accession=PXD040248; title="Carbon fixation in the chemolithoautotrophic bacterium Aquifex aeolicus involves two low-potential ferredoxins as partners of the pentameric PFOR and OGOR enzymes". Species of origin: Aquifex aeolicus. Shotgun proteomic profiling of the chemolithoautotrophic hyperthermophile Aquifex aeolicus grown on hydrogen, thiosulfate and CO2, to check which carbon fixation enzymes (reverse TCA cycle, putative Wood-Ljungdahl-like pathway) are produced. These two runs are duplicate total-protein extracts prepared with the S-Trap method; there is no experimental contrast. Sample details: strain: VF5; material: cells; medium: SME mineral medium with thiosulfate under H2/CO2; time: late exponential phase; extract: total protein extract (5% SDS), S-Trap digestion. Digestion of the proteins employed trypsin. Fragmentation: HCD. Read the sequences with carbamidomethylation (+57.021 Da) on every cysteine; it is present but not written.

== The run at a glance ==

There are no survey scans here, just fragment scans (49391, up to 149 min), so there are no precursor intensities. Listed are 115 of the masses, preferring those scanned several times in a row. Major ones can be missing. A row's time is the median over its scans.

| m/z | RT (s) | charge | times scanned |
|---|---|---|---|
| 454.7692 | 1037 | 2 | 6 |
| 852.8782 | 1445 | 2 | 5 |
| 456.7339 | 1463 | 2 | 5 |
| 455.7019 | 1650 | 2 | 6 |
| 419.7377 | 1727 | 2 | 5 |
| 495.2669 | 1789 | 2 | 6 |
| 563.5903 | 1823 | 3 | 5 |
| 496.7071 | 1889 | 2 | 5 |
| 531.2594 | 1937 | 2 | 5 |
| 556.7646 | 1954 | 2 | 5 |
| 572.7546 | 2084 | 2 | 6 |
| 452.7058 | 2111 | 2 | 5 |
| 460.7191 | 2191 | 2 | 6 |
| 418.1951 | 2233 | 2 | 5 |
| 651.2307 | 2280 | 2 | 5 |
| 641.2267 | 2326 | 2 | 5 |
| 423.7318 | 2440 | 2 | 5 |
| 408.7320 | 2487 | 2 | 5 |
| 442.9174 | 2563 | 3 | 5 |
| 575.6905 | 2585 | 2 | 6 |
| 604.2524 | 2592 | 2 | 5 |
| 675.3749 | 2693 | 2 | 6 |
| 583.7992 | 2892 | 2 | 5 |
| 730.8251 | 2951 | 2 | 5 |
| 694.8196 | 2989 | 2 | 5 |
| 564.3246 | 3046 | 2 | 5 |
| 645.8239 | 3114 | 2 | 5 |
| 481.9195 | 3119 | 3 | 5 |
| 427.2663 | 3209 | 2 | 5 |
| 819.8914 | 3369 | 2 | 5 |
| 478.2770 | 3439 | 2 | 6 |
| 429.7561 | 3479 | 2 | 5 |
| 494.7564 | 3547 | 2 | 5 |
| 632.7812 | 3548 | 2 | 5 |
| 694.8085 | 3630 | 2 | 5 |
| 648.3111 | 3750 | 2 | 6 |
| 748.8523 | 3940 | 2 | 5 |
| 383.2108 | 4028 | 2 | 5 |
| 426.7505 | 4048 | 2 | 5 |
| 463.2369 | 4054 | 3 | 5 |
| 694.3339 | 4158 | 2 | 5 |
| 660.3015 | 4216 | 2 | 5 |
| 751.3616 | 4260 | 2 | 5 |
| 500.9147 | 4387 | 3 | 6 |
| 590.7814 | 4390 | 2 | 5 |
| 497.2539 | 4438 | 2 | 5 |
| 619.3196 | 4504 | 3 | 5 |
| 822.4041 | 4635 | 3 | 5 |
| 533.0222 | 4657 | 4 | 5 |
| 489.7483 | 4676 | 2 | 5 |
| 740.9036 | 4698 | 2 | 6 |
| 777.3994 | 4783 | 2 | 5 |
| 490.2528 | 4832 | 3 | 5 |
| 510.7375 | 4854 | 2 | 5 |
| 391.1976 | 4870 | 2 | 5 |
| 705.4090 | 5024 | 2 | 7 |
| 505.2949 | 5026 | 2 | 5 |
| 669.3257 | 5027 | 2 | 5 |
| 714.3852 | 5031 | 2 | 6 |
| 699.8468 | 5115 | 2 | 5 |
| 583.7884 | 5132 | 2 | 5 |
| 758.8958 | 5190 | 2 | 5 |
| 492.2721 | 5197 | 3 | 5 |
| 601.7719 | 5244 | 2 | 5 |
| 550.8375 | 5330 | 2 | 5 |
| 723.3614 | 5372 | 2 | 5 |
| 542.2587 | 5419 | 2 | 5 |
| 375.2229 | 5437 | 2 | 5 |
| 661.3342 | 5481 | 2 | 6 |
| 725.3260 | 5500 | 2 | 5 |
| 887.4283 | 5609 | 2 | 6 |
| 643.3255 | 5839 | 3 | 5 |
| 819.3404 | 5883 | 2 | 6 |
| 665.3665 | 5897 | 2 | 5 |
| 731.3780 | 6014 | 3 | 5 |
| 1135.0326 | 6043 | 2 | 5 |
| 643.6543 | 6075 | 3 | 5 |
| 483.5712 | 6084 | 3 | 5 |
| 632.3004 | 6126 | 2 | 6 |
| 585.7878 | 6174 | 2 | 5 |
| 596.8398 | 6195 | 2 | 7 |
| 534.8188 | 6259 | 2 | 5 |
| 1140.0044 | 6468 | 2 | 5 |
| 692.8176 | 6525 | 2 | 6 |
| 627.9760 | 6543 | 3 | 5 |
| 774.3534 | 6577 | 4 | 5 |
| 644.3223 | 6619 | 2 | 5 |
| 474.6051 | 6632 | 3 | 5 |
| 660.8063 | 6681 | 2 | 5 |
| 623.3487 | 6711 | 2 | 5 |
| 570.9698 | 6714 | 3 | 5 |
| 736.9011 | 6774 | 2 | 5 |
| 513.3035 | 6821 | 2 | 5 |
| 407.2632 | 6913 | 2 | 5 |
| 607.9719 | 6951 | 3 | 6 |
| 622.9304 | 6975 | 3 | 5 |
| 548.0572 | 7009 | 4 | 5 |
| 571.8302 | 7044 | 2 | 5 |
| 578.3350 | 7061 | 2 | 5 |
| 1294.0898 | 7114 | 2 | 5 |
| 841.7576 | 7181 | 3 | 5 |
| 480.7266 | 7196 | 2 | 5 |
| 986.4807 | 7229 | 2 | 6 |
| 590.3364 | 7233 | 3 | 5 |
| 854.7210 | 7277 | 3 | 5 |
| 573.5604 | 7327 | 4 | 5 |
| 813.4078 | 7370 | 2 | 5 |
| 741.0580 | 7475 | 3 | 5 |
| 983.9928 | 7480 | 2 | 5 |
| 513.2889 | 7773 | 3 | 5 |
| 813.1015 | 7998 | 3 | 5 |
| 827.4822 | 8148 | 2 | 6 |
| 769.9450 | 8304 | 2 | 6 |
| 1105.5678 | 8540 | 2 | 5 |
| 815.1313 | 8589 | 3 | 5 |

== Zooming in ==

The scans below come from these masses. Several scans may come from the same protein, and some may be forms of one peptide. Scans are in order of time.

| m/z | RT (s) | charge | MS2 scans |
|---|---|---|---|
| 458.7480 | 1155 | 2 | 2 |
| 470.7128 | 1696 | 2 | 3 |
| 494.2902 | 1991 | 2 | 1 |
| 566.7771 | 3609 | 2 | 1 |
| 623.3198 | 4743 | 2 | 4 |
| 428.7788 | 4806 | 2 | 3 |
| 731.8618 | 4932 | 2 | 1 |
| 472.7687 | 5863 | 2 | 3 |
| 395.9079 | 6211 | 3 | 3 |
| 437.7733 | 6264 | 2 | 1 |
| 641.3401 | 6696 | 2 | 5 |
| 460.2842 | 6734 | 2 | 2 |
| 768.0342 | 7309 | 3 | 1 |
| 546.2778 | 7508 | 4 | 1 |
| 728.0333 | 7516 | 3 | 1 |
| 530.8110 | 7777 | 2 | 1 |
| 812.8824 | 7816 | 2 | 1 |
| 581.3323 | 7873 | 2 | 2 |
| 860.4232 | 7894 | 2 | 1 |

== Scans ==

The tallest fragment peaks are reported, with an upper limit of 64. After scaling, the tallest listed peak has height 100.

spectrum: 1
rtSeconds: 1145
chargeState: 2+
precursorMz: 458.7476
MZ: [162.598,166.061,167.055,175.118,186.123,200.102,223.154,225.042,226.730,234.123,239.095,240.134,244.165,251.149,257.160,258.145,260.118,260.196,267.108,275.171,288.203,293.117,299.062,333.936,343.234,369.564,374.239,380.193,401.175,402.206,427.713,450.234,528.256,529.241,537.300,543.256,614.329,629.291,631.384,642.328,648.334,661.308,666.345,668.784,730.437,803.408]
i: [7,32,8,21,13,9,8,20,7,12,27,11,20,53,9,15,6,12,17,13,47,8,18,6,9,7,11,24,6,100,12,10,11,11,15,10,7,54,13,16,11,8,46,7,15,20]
Peptide candidates:
1. IHEYVQK, 0.99
Fragment annotation: 275.171 is y2, 374.239 is y3, 537.300 is y4, 666.345 is y5, 803.408 is y6, 402.206 is y6(2+), 251.149 is b2, 380.193 is b3, 543.256 is b4, 642.328 is b5, 257.160 is y2-H2O, 258.145 is y2-NH3, 648.334 is y5-H2O, 223.154 is a2, 614.329 is a5, 450.234 is precursor-NH3(2+), 267.108 is internal HE, 529.241 is internal HEYV

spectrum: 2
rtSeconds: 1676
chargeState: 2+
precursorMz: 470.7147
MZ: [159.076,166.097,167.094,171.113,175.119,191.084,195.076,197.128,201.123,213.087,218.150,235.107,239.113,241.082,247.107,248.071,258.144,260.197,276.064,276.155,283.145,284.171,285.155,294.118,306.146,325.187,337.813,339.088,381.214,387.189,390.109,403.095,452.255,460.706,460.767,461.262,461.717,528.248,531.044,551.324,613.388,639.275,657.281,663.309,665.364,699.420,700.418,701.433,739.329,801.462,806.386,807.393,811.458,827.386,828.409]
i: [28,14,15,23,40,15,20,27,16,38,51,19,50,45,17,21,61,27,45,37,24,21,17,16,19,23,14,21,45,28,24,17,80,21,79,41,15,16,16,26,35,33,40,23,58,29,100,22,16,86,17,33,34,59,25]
Peptide candidates:
1. DCNVAYAK, 0.99
Fragment annotation: 218.150 is y2, 381.214 is y3, 452.255 is y4, 551.324 is y5, 665.364 is y6, 276.064 is b2, 390.109 is b3, 201.123 is y2-NH3, 248.071 is a2, 461.717 is precursor-H2O(2+), 285.155 is internal NVA, 306.146 is internal AYA

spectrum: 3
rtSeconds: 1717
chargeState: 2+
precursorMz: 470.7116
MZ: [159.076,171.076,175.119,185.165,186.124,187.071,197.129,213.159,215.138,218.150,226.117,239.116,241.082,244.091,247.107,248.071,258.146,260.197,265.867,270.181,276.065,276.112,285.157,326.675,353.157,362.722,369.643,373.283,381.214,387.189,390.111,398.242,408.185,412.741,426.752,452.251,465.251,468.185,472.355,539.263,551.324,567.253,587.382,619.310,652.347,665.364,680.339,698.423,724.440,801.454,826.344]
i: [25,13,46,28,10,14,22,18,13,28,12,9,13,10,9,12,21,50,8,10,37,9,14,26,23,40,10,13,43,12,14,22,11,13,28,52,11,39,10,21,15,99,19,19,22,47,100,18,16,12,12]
Same precursor as scan 2. Shared peaks include that scan's b2, b3, y2, y3, y4, y5 and y6.
Peptide candidates:
1. DCNVAYAK, 0.99
Fragment annotation: 218.150 is y2, 381.214 is y3, 452.251 is y4, 551.324 is y5, 665.364 is y6, 276.065 is b2, 390.111 is b3, 248.071 is a2, 285.157 is internal NVA

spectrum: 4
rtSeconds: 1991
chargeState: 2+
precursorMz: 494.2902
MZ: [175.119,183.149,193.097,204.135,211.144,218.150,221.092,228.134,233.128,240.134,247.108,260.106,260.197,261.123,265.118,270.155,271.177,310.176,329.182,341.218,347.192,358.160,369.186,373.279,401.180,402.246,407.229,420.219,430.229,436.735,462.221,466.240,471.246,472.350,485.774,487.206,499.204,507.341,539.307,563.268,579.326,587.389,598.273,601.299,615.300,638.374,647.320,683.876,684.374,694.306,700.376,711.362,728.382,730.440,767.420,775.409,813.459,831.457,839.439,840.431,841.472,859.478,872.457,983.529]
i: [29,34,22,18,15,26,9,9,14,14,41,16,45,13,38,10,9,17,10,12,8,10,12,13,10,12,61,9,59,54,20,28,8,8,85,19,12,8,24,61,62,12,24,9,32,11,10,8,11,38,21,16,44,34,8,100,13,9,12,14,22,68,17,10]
Peptide candidates:
1. KEEEVILK, 0.99
Fragment annotation: 260.197 is y2, 373.279 is y3, 472.350 is y4, 730.440 is y6, 859.478 is y7, 615.300 is b5, 728.382 is b6, 841.472 is b7, 240.134 is b2-H2O, 499.204 is b4-NH3, 598.273 is b5-NH3, 711.362 is b6-NH3, 485.774 is precursor-NH3(2+), 358.160 is internal EEV, 471.246 is internal EEVI, 487.206 is internal EEEV
Looks chimeric with: LPPRDPYK, charge 2, m/z 493.28; its peaks: 211.144 is b2, 310.176 is y2, 407.229 is y3, 579.326 is b5, 775.409 is y6, 839.439 is b7

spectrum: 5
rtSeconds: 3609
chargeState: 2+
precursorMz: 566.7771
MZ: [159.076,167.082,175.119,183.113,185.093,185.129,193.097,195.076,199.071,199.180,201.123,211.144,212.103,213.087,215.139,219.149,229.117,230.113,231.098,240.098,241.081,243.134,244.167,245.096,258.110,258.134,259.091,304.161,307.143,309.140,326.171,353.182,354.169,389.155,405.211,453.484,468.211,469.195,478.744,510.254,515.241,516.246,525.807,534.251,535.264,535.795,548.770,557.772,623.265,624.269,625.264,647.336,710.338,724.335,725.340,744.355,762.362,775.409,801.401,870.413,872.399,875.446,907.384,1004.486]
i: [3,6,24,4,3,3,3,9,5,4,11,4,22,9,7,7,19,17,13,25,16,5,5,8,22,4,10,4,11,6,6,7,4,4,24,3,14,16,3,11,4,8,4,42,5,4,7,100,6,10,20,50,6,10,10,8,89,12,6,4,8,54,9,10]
Peptide candidates:
1. QEIDLETER, 0.99
Fragment annotation: 175.119 is y1, 304.161 is y2, 405.211 is y3, 534.251 is y4, 647.336 is y5, 762.362 is y6, 875.446 is y7, 1004.486 is y8, 258.110 is b2, 516.246 is y4-H2O, 744.355 is y6-H2O, 240.098 is b2-H2O, 241.081 is b2-NH3, 353.182 is b3-H2O, 354.169 is b3-NH3, 468.211 is b4-H2O, 469.195 is b4-NH3, 710.338 is b6-H2O, 230.113 is a2, 557.772 is precursor-H2O(2+), 201.123 is internal ID-CO, 213.087 is internal ET-H2O, 215.139 is internal EI-CO, 229.117 is internal ID, 231.098 is internal ET, 243.134 is internal EI

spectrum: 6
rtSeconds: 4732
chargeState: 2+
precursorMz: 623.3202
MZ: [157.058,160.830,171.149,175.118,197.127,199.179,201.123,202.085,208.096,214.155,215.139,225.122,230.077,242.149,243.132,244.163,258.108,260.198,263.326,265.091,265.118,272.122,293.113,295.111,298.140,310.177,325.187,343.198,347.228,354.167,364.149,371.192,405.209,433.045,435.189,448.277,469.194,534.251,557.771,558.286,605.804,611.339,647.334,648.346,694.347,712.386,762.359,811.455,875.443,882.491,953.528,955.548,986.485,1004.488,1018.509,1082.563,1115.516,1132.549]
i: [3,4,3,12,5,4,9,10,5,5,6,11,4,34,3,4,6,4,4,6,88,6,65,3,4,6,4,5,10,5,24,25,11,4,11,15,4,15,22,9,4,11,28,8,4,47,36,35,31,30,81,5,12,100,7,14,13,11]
Relative to scan 5, the neutral mass is about 113.09 Da heavier. Shared peaks include that scan's y1, y3, y4, y5, y6, y7 and y8. Shifted by that mass: scan 5's b2 to 371.192 (b3 here).
Peptide candidates:
1. IQEIDLETER, 0.99
Fragment annotation: 175.118 is y1, 405.209 is y3, 534.251 is y4, 647.334 is y5, 762.359 is y6, 875.443 is y7, 1004.488 is y8, 1132.549 is y9, 242.149 is b2, 371.192 is b3, 712.386 is b6, 986.485 is y8-H2O, 1115.516 is y9-NH3, 557.771 is y9-H2O(2+), 225.122 is b2-NH3, 354.167 is b3-NH3, 214.155 is a2, 343.198 is a3, 215.139 is internal EI-CO, 243.132 is internal EI, 258.108 is internal QE

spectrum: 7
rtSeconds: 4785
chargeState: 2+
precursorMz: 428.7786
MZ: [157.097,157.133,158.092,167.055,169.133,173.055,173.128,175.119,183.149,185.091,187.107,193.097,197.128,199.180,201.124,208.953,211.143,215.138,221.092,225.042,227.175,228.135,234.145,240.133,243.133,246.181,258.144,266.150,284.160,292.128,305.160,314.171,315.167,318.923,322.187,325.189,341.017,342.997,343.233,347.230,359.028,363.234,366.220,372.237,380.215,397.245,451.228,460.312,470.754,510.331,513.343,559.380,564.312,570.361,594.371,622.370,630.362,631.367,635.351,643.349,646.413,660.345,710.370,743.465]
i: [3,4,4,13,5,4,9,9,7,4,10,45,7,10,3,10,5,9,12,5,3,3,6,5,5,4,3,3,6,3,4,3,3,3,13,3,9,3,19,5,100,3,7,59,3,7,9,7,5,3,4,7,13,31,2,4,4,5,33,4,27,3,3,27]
Peptide candidates:
1. IPSVLLSK, 0.99
Fragment annotation: 234.145 is y2, 347.230 is y3, 460.312 is y4, 559.380 is y5, 646.413 is y6, 743.465 is y7, 372.237 is y7(2+), 211.143 is b2, 397.245 is b4, 510.331 is b5, 363.234 is y7-H2O(2+), 183.149 is a2, 266.150 is internal PSV-H2O, 284.160 is internal PSV

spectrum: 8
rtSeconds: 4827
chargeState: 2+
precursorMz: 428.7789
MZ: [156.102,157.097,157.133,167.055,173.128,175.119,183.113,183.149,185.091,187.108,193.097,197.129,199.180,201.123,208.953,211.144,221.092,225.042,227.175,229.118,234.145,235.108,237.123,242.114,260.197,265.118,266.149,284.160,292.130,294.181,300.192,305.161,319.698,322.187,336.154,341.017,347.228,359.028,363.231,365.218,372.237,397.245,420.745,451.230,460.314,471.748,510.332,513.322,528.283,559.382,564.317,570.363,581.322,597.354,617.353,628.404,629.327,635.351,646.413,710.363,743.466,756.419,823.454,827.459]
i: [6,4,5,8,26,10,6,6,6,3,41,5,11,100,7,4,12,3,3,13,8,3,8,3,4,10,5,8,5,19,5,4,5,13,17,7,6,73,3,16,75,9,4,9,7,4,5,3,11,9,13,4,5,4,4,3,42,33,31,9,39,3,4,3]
The same precursor as scan 7. The peaks in common include scan 7's b5, y2, y3, y4, y5, y6, y7 and y7(2+).
Peptide candidates:
1. IPSVLLSK, 0.99
Fragment annotation: 234.145 is y2, 347.228 is y3, 460.314 is y4, 559.382 is y5, 646.413 is y6, 743.466 is y7, 372.237 is y7(2+), 211.144 is b2, 397.245 is b4, 510.332 is b5, 628.404 is y6-H2O, 363.231 is y7-H2O(2+), 183.149 is a2, 266.149 is internal PSV-H2O, 284.160 is internal PSV, 300.192 is internal SVL

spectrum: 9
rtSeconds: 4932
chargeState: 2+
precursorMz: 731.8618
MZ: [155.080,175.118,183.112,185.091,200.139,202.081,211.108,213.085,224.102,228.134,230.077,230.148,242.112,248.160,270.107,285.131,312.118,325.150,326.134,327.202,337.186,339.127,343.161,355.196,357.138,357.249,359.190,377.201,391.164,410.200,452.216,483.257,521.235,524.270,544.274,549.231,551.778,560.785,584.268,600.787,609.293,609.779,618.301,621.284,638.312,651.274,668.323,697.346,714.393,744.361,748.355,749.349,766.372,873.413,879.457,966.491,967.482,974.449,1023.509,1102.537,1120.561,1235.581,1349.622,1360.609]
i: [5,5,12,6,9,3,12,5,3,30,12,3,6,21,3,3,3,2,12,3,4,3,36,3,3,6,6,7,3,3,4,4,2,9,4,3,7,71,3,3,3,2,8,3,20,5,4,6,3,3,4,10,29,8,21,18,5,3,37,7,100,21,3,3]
Peptide candidates:
1. LNDPGSIQNFETK, 0.99
Fragment annotation: 248.160 is y2, 377.201 is y3, 524.270 is y4, 638.312 is y5, 766.372 is y6, 879.457 is y7, 966.491 is y8, 1023.509 is y9, 1120.561 is y10, 560.785 is y10(2+), 1235.581 is y11, 618.301 is y11(2+), 1349.622 is y12, 228.134 is b2, 343.161 is b3, 584.268 is b6, 697.346 is b7, 230.148 is y2-H2O, 359.190 is y3-H2O, 621.284 is y5-NH3, 748.355 is y6-H2O, 749.349 is y6-NH3, 551.778 is y10-H2O(2+), 609.293 is y11-H2O(2+), 609.779 is y11-NH3(2+), 211.108 is b2-NH3, 325.150 is b3-H2O, 326.134 is b3-NH3, 200.139 is a2, 155.080 is internal PG, 185.091 is internal DP-CO, 202.081 is internal ND-CO, 213.085 is internal DP, 224.102 is internal PGS-H2O, 230.077 is internal ND, 242.112 is internal PGS, 270.107 is internal DPG, 355.196 is internal PGSI, 357.138 is internal DPGS, 391.164 is internal NFE, 483.257 is internal PGSIQ

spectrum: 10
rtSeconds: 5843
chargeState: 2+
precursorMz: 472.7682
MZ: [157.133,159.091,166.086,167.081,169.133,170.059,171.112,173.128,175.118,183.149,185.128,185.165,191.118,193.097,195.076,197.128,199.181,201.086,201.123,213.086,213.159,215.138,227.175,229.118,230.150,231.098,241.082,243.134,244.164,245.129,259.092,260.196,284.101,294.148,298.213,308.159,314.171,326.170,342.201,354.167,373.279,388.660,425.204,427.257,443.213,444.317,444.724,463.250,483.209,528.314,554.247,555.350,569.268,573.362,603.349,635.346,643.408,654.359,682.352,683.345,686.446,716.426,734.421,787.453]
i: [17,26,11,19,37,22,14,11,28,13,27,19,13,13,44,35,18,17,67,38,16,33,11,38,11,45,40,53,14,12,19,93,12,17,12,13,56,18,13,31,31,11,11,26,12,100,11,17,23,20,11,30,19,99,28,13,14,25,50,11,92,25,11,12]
Peptide candidates:
1. EELEALLK, 0.99
Fragment annotation: 260.196 is y2, 373.279 is y3, 444.317 is y4, 573.362 is y5, 686.446 is y6, 259.092 is b2, 555.350 is y5-H2O, 241.082 is b2-H2O, 354.167 is b3-H2O, 483.209 is b4-H2O, 554.247 is b5-H2O, 231.098 is a2, 298.213 is internal ALL, 314.171 is internal LEA, 427.257 is internal LEAL, 443.213 is internal ELEA

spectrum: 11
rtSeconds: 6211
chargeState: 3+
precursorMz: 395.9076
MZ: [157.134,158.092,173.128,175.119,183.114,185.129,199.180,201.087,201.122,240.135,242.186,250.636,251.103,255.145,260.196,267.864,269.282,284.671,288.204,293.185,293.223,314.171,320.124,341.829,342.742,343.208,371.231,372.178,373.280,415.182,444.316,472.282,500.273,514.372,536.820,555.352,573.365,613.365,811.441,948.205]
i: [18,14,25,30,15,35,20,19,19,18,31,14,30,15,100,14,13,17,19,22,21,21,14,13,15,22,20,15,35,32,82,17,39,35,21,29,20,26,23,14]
Compared with scan 10, the neutral mass is about 241.18 Da heavier. The peaks in common include scan 10's y2, y3, y4 and y5. Shifted by that mass: scan 10's b2 to 500.273 (b4 here).
Peptide candidates:
1. LKEELEALLK, 0.99
Fragment annotation: 260.196 is y2, 373.280 is y3, 444.316 is y4, 573.365 is y5, 536.820 is y9(2+), 242.186 is b2, 371.231 is b3, 500.273 is b4, 250.636 is b4(2+), 613.365 is b5, 555.352 is y5-H2O, 157.134 is internal AL-CO, 185.129 is internal AL, 201.087 is internal EA, 314.171 is internal LEA, 372.178 is internal EEL

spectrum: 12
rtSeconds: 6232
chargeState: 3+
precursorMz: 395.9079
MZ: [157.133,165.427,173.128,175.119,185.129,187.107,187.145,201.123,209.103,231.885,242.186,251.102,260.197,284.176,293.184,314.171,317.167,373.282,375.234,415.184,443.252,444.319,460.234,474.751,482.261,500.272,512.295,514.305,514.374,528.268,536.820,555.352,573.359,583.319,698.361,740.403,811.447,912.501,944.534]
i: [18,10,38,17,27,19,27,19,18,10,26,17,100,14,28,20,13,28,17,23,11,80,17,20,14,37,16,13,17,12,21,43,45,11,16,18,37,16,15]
The same precursor as scan 11 and at about the same time. Shared peaks include that scan's b2, b4, y2, y3, y4, y5 and y9(2+).
Peptide candidates:
1. LKEELEALLK, 0.99
Fragment annotation: 260.197 is y2, 373.282 is y3, 187.145 is y3(2+), 444.319 is y4, 573.359 is y5, 944.534 is y8, 536.820 is y9(2+), 242.186 is b2, 500.272 is b4, 555.352 is y5-H2O, 482.261 is b4-H2O, 157.133 is internal AL-CO, 185.129 is internal AL, 314.171 is internal LEA

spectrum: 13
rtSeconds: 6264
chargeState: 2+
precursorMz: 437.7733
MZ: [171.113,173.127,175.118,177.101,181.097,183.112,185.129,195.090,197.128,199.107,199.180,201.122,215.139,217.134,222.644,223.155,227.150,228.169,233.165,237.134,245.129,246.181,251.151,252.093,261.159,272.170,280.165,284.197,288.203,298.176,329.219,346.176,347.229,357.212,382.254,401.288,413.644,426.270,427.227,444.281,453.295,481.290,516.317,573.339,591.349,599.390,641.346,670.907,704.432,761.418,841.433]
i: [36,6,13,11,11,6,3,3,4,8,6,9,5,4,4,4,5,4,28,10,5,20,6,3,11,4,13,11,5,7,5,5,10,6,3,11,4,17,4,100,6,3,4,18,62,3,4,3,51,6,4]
Peptide candidates:
1. GLLFPTVK, 0.99
Fragment annotation: 246.181 is y2, 347.229 is y3, 444.281 is y4, 222.644 is y4(2+), 591.349 is y5, 704.432 is y6, 171.113 is b2, 284.197 is b3, 228.169 is y2-H2O, 329.219 is y3-H2O, 426.270 is y4-H2O, 573.339 is y5-H2O, 173.127 is internal TV-CO, 181.097 is internal PT-H2O, 183.112 is internal TV-H2O, 199.107 is internal PT, 201.122 is internal TV, 217.134 is internal FP-CO, 233.165 is internal LF-CO, 245.129 is internal FP, 261.159 is internal LF, 280.165 is internal PTV-H2O, 298.176 is internal PTV, 346.176 is internal FPT

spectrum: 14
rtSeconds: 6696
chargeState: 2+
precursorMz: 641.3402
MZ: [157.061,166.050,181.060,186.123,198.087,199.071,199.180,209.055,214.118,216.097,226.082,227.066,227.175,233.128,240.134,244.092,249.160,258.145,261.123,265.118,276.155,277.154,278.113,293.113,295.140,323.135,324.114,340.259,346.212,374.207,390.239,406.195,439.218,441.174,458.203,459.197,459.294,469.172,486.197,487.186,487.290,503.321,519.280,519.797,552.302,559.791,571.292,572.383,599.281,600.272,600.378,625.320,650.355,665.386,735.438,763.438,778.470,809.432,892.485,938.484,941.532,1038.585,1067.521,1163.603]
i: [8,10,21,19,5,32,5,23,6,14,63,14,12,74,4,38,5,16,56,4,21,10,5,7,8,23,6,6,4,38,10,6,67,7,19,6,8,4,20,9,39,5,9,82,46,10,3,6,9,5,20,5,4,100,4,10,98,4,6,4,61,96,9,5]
Peptide candidates: not identified

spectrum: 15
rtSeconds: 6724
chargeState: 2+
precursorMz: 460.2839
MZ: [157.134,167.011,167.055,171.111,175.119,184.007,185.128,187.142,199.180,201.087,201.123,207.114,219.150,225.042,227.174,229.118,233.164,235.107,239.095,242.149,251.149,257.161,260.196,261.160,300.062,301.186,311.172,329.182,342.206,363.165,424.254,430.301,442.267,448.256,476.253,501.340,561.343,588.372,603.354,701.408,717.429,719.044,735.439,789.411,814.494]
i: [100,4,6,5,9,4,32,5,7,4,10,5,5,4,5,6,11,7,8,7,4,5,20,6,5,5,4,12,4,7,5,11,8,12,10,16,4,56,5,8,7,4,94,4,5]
Peptide candidates:
1. ALFSAGLLK, 0.99
Fragment annotation: 260.196 is y2, 430.301 is y4, 501.340 is y5, 588.372 is y6, 735.439 is y7, 185.128 is b2, 717.429 is y7-H2O, 157.134 is a2, 171.111 is internal GL, 199.180 is internal LL-CO, 207.114 is internal FS-CO, 227.174 is internal LL, 233.164 is internal LF-CO, 235.107 is internal FS, 242.149 is internal AGL, 261.160 is internal LF, 329.182 is internal SAGL, 363.165 is internal FSAG

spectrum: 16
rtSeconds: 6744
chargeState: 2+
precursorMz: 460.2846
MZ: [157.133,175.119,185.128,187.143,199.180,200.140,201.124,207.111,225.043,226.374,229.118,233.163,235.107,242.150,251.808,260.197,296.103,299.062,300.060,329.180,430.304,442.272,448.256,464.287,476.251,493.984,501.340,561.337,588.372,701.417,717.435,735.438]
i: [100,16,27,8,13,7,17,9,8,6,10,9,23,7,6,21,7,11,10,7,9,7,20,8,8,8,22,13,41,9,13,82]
Same precursor as scan 15 and at about the same time. The peaks in common include that scan's b2, y2, y4, y5, y6 and y7.
Peptide candidates:
1. ALFSAGLLK, 0.99
Fragment annotation: 260.197 is y2, 430.304 is y4, 501.340 is y5, 588.372 is y6, 735.438 is y7, 185.128 is b2, 717.435 is y7-H2O, 157.133 is a2, 207.111 is internal FS-CO, 235.107 is internal FS, 242.150 is internal AGL, 329.180 is internal SAGL

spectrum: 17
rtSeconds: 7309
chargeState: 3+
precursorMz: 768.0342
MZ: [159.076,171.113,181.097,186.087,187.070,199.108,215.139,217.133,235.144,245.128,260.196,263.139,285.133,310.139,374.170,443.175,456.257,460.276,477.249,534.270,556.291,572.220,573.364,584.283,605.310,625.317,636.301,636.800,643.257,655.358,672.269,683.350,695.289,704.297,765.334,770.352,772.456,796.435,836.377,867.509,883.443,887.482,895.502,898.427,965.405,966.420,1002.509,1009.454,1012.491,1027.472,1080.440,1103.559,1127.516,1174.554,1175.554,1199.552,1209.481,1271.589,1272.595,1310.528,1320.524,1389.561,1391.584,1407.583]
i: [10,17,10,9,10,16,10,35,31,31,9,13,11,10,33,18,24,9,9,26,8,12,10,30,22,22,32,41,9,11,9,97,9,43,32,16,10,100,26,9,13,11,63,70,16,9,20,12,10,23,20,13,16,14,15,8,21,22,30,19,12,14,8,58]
Peptide candidates:
1. HFEGLVIVPTEDEACAGCGIK, 0.99
Fragment annotation: 260.196 is y2, 477.249 is y4, 534.270 is y5, 605.310 is y6, 765.334 is y7, 836.377 is y8, 965.405 is y9, 1080.440 is y10, 1209.481 is y11, 1310.528 is y12, 1407.583 is y13, 704.297 is y13(2+), 285.133 is b2, 584.283 is b5, 683.350 is b6, 796.435 is b7, 895.502 is b8, 1389.561 is y13-H2O, 695.289 is y13-H2O(2+), 655.358 is a6, 867.509 is a8, 159.076 is internal EG-CO, 171.113 is internal GL, 181.097 is internal PT-H2O, 187.070 is internal EG, 199.108 is internal PT, 443.175 is internal PTED, 572.220 is internal PTEDE, 643.257 is internal PTEDEA
Looks chimeric with: VYPFEPTYENFK, charge 2, m/z 767.37; its peaks: 263.139 is b2, 636.301 is b5, 898.427 is y7, 1027.472 is y8, 1271.589 is y10

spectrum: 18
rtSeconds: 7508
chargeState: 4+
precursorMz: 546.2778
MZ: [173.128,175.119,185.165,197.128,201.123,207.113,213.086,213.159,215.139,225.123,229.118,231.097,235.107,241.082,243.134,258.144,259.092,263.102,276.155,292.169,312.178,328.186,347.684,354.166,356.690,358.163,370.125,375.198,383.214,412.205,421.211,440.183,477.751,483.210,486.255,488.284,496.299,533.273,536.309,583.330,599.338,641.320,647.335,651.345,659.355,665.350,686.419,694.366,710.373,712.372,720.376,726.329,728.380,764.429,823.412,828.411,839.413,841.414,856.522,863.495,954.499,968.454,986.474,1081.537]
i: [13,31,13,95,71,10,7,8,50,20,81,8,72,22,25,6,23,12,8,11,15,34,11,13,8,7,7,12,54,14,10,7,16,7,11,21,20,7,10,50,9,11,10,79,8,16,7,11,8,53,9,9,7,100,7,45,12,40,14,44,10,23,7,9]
Peptide candidates:
1. EIEEELKDLELEESIAHR, 0.99
Fragment annotation: 175.119 is y1, 312.178 is y2, 383.214 is y3, 496.299 is y4, 583.330 is y5, 292.169 is y5(2+), 712.372 is y6, 356.690 is y6(2+), 841.414 is y7, 421.211 is y7(2+), 954.499 is y8, 477.751 is y8(2+), 720.376 is y12(2+), 243.134 is b2, 986.474 is b8, 694.366 is y6-H2O, 347.684 is y6-H2O(2+), 823.412 is y7-H2O, 412.205 is y7-H2O(2+), 533.273 is y9-H2O(2+), 225.123 is b2-H2O, 354.166 is b3-H2O, 483.210 is b4-H2O, 968.454 is b8-H2O, 1081.537 is b9-H2O, 215.139 is a2, 358.163 is internal DLE, 486.255 is internal ELKD
Looks chimeric with: DLVIYLAER, charge 2, m/z 546.31; its peaks: 229.118 is b2, 328.186 is b3, 375.198 is y3, 488.284 is y4, 651.345 is y5, 764.429 is y6, 863.495 is y7

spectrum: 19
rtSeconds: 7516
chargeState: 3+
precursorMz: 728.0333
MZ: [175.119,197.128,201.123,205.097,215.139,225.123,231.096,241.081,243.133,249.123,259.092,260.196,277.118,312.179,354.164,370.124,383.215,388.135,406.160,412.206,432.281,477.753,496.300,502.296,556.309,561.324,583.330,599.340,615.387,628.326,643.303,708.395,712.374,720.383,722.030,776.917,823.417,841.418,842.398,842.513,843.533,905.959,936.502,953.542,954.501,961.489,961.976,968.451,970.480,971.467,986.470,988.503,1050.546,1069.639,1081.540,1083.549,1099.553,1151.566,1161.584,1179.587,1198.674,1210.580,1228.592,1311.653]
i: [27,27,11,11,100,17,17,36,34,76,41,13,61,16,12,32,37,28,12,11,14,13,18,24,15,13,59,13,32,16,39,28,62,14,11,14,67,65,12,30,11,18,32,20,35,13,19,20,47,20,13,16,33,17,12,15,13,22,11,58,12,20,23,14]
The same neutral mass as scan 18, at another charge and at about the same time. Shared peaks include scan 18's y3, y4, y5, y6, y7, y8, y8(2+) and y12(2+).
Peptide candidates:
1. EIEEELKDLELEESIAHR, 0.99
Fragment annotation: 175.119 is y1, 312.179 is y2, 383.215 is y3, 496.300 is y4, 583.330 is y5, 712.374 is y6, 841.418 is y7, 954.501 is y8, 477.753 is y8(2+), 1083.549 is y9, 1311.653 is y11, 720.383 is y12(2+), 776.917 is y13(2+), 905.959 is y15(2+), 970.480 is y16(2+), 243.133 is b2, 986.470 is b8, 1099.553 is b9, 1228.592 is b10, 412.206 is y7-H2O(2+), 1179.587 is y10-NH3, 961.489 is y16-H2O(2+), 961.976 is y16-NH3(2+), 225.123 is b2-H2O, 354.164 is b3-H2O, 968.451 is b8-H2O, 1081.540 is b9-H2O, 1210.580 is b10-H2O, 215.139 is a2, 722.030 is precursor-H2O(3+), 201.123 is internal SI
Looks chimeric with: EEEVQNILNQIK, charge 2, m/z 728.89; its peaks: 259.092 is b2, 260.196 is y2, 388.135 is b3, 502.296 is y4, 842.513 is y7, 1069.639 is y9, 1198.674 is y10

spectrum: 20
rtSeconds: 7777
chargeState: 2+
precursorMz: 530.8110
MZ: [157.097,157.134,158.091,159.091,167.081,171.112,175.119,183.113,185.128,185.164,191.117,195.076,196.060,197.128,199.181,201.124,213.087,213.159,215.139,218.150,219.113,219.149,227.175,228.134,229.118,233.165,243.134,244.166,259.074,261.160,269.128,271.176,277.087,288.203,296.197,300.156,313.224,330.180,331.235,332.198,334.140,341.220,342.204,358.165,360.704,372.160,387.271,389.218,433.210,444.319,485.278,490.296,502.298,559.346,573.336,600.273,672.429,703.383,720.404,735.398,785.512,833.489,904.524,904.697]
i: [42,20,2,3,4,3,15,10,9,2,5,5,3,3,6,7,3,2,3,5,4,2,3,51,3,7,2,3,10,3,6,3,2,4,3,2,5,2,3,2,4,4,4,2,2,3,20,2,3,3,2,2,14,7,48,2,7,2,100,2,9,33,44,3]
Peptide candidates:
1. GVALFADVLR, 0.99
Fragment annotation: 175.119 is y1, 288.203 is y2, 387.271 is y3, 502.298 is y4, 573.336 is y5, 720.404 is y6, 360.704 is y6(2+), 833.489 is y7, 904.524 is y8, 157.097 is b2, 228.134 is b3, 341.220 is b4, 158.091 is y1-NH3, 271.176 is y2-NH3, 703.383 is y6-NH3, 313.224 is a4, 157.134 is internal AL-CO, 171.112 is internal VA, 185.128 is internal AL, 185.164 is internal VL-CO, 191.117 is internal FA-CO, 213.159 is internal VL, 219.113 is internal FA, 233.165 is internal LF-CO, 261.160 is internal LF, 332.198 is internal ALF, 334.140 is internal FAD, 433.210 is internal FADV

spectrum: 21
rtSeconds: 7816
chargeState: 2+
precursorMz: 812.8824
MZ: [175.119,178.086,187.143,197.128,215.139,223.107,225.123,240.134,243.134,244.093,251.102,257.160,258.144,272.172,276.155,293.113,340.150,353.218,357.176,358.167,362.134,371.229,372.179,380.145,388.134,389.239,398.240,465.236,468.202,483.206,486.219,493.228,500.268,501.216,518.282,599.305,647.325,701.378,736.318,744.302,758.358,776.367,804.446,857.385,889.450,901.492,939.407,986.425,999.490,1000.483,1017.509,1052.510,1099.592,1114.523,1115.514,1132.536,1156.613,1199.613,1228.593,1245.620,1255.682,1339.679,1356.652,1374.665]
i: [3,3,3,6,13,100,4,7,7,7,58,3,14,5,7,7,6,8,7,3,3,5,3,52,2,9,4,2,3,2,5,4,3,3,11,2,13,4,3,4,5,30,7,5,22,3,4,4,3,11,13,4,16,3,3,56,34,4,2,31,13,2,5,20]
Peptide candidates:
1. SYEIDQIEEELEK, 0.99
Fragment annotation: 276.155 is y2, 389.239 is y3, 518.282 is y4, 647.325 is y5, 776.367 is y6, 889.450 is y7, 1017.509 is y8, 1132.536 is y9, 1245.620 is y10, 1374.665 is y11, 251.102 is b2, 380.145 is b3, 493.228 is b4, 736.318 is b6, 258.144 is y2-H2O, 371.229 is y3-H2O, 500.268 is y4-H2O, 758.358 is y6-H2O, 999.490 is y8-H2O, 1000.483 is y8-NH3, 1114.523 is y9-H2O, 1115.514 is y9-NH3, 1228.593 is y10-NH3, 1356.652 is y11-H2O, 362.134 is b3-H2O, 223.107 is a2, 465.236 is a4, 215.139 is internal EI-CO, 225.123 is internal EI-H2O, 243.134 is internal EI, 244.093 is internal DQ, 293.113 is internal YE, 357.176 is internal IDQ, 372.179 is internal IEE, 388.134 is internal EEE, 486.219 is internal EIDQ, 501.216 is internal IEEE
Looks chimeric with: GVTIVGPTSLGCIVPR, charge 2, m/z 813.45; its peaks: 175.119 is y1, 272.172 is y2, 701.378 is y6, 901.492 is y8, 1099.592 is y10, 1156.613 is y11, 1255.682 is y12

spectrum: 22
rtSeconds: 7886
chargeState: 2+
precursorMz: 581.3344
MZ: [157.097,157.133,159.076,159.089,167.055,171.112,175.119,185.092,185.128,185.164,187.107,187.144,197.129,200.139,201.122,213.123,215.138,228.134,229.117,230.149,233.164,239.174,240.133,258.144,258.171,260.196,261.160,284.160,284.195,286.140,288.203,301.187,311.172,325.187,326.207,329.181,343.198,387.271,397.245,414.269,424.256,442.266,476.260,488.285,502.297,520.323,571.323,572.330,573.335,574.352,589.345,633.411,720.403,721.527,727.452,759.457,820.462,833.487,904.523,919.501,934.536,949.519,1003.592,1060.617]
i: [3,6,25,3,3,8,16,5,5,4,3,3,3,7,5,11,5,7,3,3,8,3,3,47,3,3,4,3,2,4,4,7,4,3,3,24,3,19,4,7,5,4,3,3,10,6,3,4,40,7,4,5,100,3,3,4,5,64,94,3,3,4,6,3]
Relative to scan 20, this peptide measures about 101.05 Da heavier. The peaks in common include that scan's y1, y2, y3, y4, y5, y6, y7 and y8. Shifted by that mass: that scan's b2 to 258.144 (b3 here), b3 to 329.181 (b4 here), b4 to 442.266 (b5 here).
Peptide candidates:
1. TGVALFADVLR, 0.99
Fragment annotation: 175.119 is y1, 288.203 is y2, 387.271 is y3, 502.297 is y4, 573.335 is y5, 720.403 is y6, 833.487 is y7, 904.523 is y8, 1003.592 is y9, 1060.617 is y10, 159.076 is b2, 258.144 is b3, 329.181 is b4, 442.266 is b5, 240.133 is b3-H2O, 311.172 is b4-H2O, 424.256 is b5-H2O, 571.323 is b6-H2O, 230.149 is a3, 301.187 is a4, 414.269 is a5, 572.330 is precursor-H2O(2+), 157.097 is internal GV, 157.133 is internal AL-CO, 171.112 is internal VA, 185.128 is internal AL, 228.134 is internal GVA, 233.164 is internal LF-CO, 261.160 is internal LF, 284.195 is internal VAL, 286.140 is internal ADV

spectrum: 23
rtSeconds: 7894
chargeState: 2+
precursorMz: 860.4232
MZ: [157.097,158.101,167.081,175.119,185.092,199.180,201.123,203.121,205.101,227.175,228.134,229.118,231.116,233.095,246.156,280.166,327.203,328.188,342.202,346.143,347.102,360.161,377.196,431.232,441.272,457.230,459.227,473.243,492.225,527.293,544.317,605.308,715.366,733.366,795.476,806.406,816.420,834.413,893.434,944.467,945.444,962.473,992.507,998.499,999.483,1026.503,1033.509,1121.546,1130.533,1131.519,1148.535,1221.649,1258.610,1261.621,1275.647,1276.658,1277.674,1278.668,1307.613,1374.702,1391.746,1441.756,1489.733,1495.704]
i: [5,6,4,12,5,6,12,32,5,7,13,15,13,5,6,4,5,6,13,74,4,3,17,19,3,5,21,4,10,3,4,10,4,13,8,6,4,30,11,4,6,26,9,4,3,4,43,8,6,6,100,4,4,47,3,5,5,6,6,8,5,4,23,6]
Peptide candidates:
1. MVDLLDAQTQLDMAR, 0.99
Fragment annotation: 175.119 is y1, 246.156 is y2, 377.196 is y3, 492.225 is y4, 605.308 is y5, 733.366 is y6, 834.413 is y7, 962.473 is y8, 1033.509 is y9, 1148.535 is y10, 1261.621 is y11, 1374.702 is y12, 1489.733 is y13, 231.116 is b2, 346.143 is b3, 459.227 is b4, 944.467 is y8-H2O, 945.444 is y8-NH3, 1130.533 is y10-H2O, 1131.519 is y10-NH3, 203.121 is a2, 431.232 is a4, 199.180 is internal LL-CO, 201.123 is internal DL-CO, 227.175 is internal LL, 229.118 is internal DL, 328.188 is internal VDL, 342.202 is internal DLL, 360.161 is internal LDM, 441.272 is internal VDLL, 457.230 is internal DLLD

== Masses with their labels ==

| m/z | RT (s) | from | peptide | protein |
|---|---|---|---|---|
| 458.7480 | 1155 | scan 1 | IHEYVQK | C4-type zinc ribbon domain-containing protein (O67273) |
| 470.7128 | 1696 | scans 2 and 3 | DCNVAYAK | Outer membrane efflux protein (O66918) |
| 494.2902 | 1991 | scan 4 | KEEEVILK | Outer membrane efflux protein (O66918) |
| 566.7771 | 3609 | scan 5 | QEIDLETER | C4-type zinc ribbon domain-containing protein (O67273) |
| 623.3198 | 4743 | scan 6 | IQEIDLETER | C4-type zinc ribbon domain-containing protein (O67273) |
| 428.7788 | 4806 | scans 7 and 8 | IPSVLLSK | C4-type zinc ribbon domain-containing protein (O67273) |
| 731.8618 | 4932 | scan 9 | LNDPGSIQNFETK | Outer membrane efflux protein (O66918) |
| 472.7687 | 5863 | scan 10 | EELEALLK | C4-type zinc ribbon domain-containing protein (O67273) |
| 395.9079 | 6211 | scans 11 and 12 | LKEELEALLK | C4-type zinc ribbon domain-containing protein (O67273) |
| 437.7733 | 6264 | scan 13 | GLLFPTVK | Outer membrane efflux protein (O66918) |
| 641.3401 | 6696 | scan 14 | unlabelled | - |
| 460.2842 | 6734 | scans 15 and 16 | ALFSAGLLK | Outer membrane efflux protein (O66918) |
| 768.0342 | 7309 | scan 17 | HFEGLVIVPTEDEACAGCGIK | C4-type zinc ribbon domain-containing protein (O67273) |
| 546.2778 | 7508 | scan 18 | EIEEELKDLELEESIAHR | C4-type zinc ribbon domain-containing protein (O67273) |
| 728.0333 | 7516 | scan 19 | EIEEELKDLELEESIAHR | C4-type zinc ribbon domain-containing protein (O67273) |
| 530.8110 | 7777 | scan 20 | GVALFADVLR | Outer membrane efflux protein (O66918) |
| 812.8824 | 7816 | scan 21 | SYEIDQIEEELEK | C4-type zinc ribbon domain-containing protein (O67273) |
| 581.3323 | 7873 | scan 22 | TGVALFADVLR | Outer membrane efflux protein (O66918) |
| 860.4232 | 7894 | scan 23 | MVDLLDAQTQLDMAR | Outer membrane efflux protein (O66918) |

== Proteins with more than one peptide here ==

- Scans 1, 5, 6, 7, 8, 10, 11, 12, 17, 18, 19 and 21: 9 peptides of C4-type zinc ribbon domain-containing protein (aq_1223, O67273). These scans cover residues 12-21, 36-45, 109-121, 139-156, 158-164 and 186-214 of its 235 residues.
- Scans 2, 3, 4, 9, 13, 15, 16, 20, 22 and 23: 8 peptides of Outer membrane efflux protein (aq_699, O66918). These scans cover residues 53-60, 94-106, 140-147, 185-195, 393-407 and 416-432 of its 437 residues.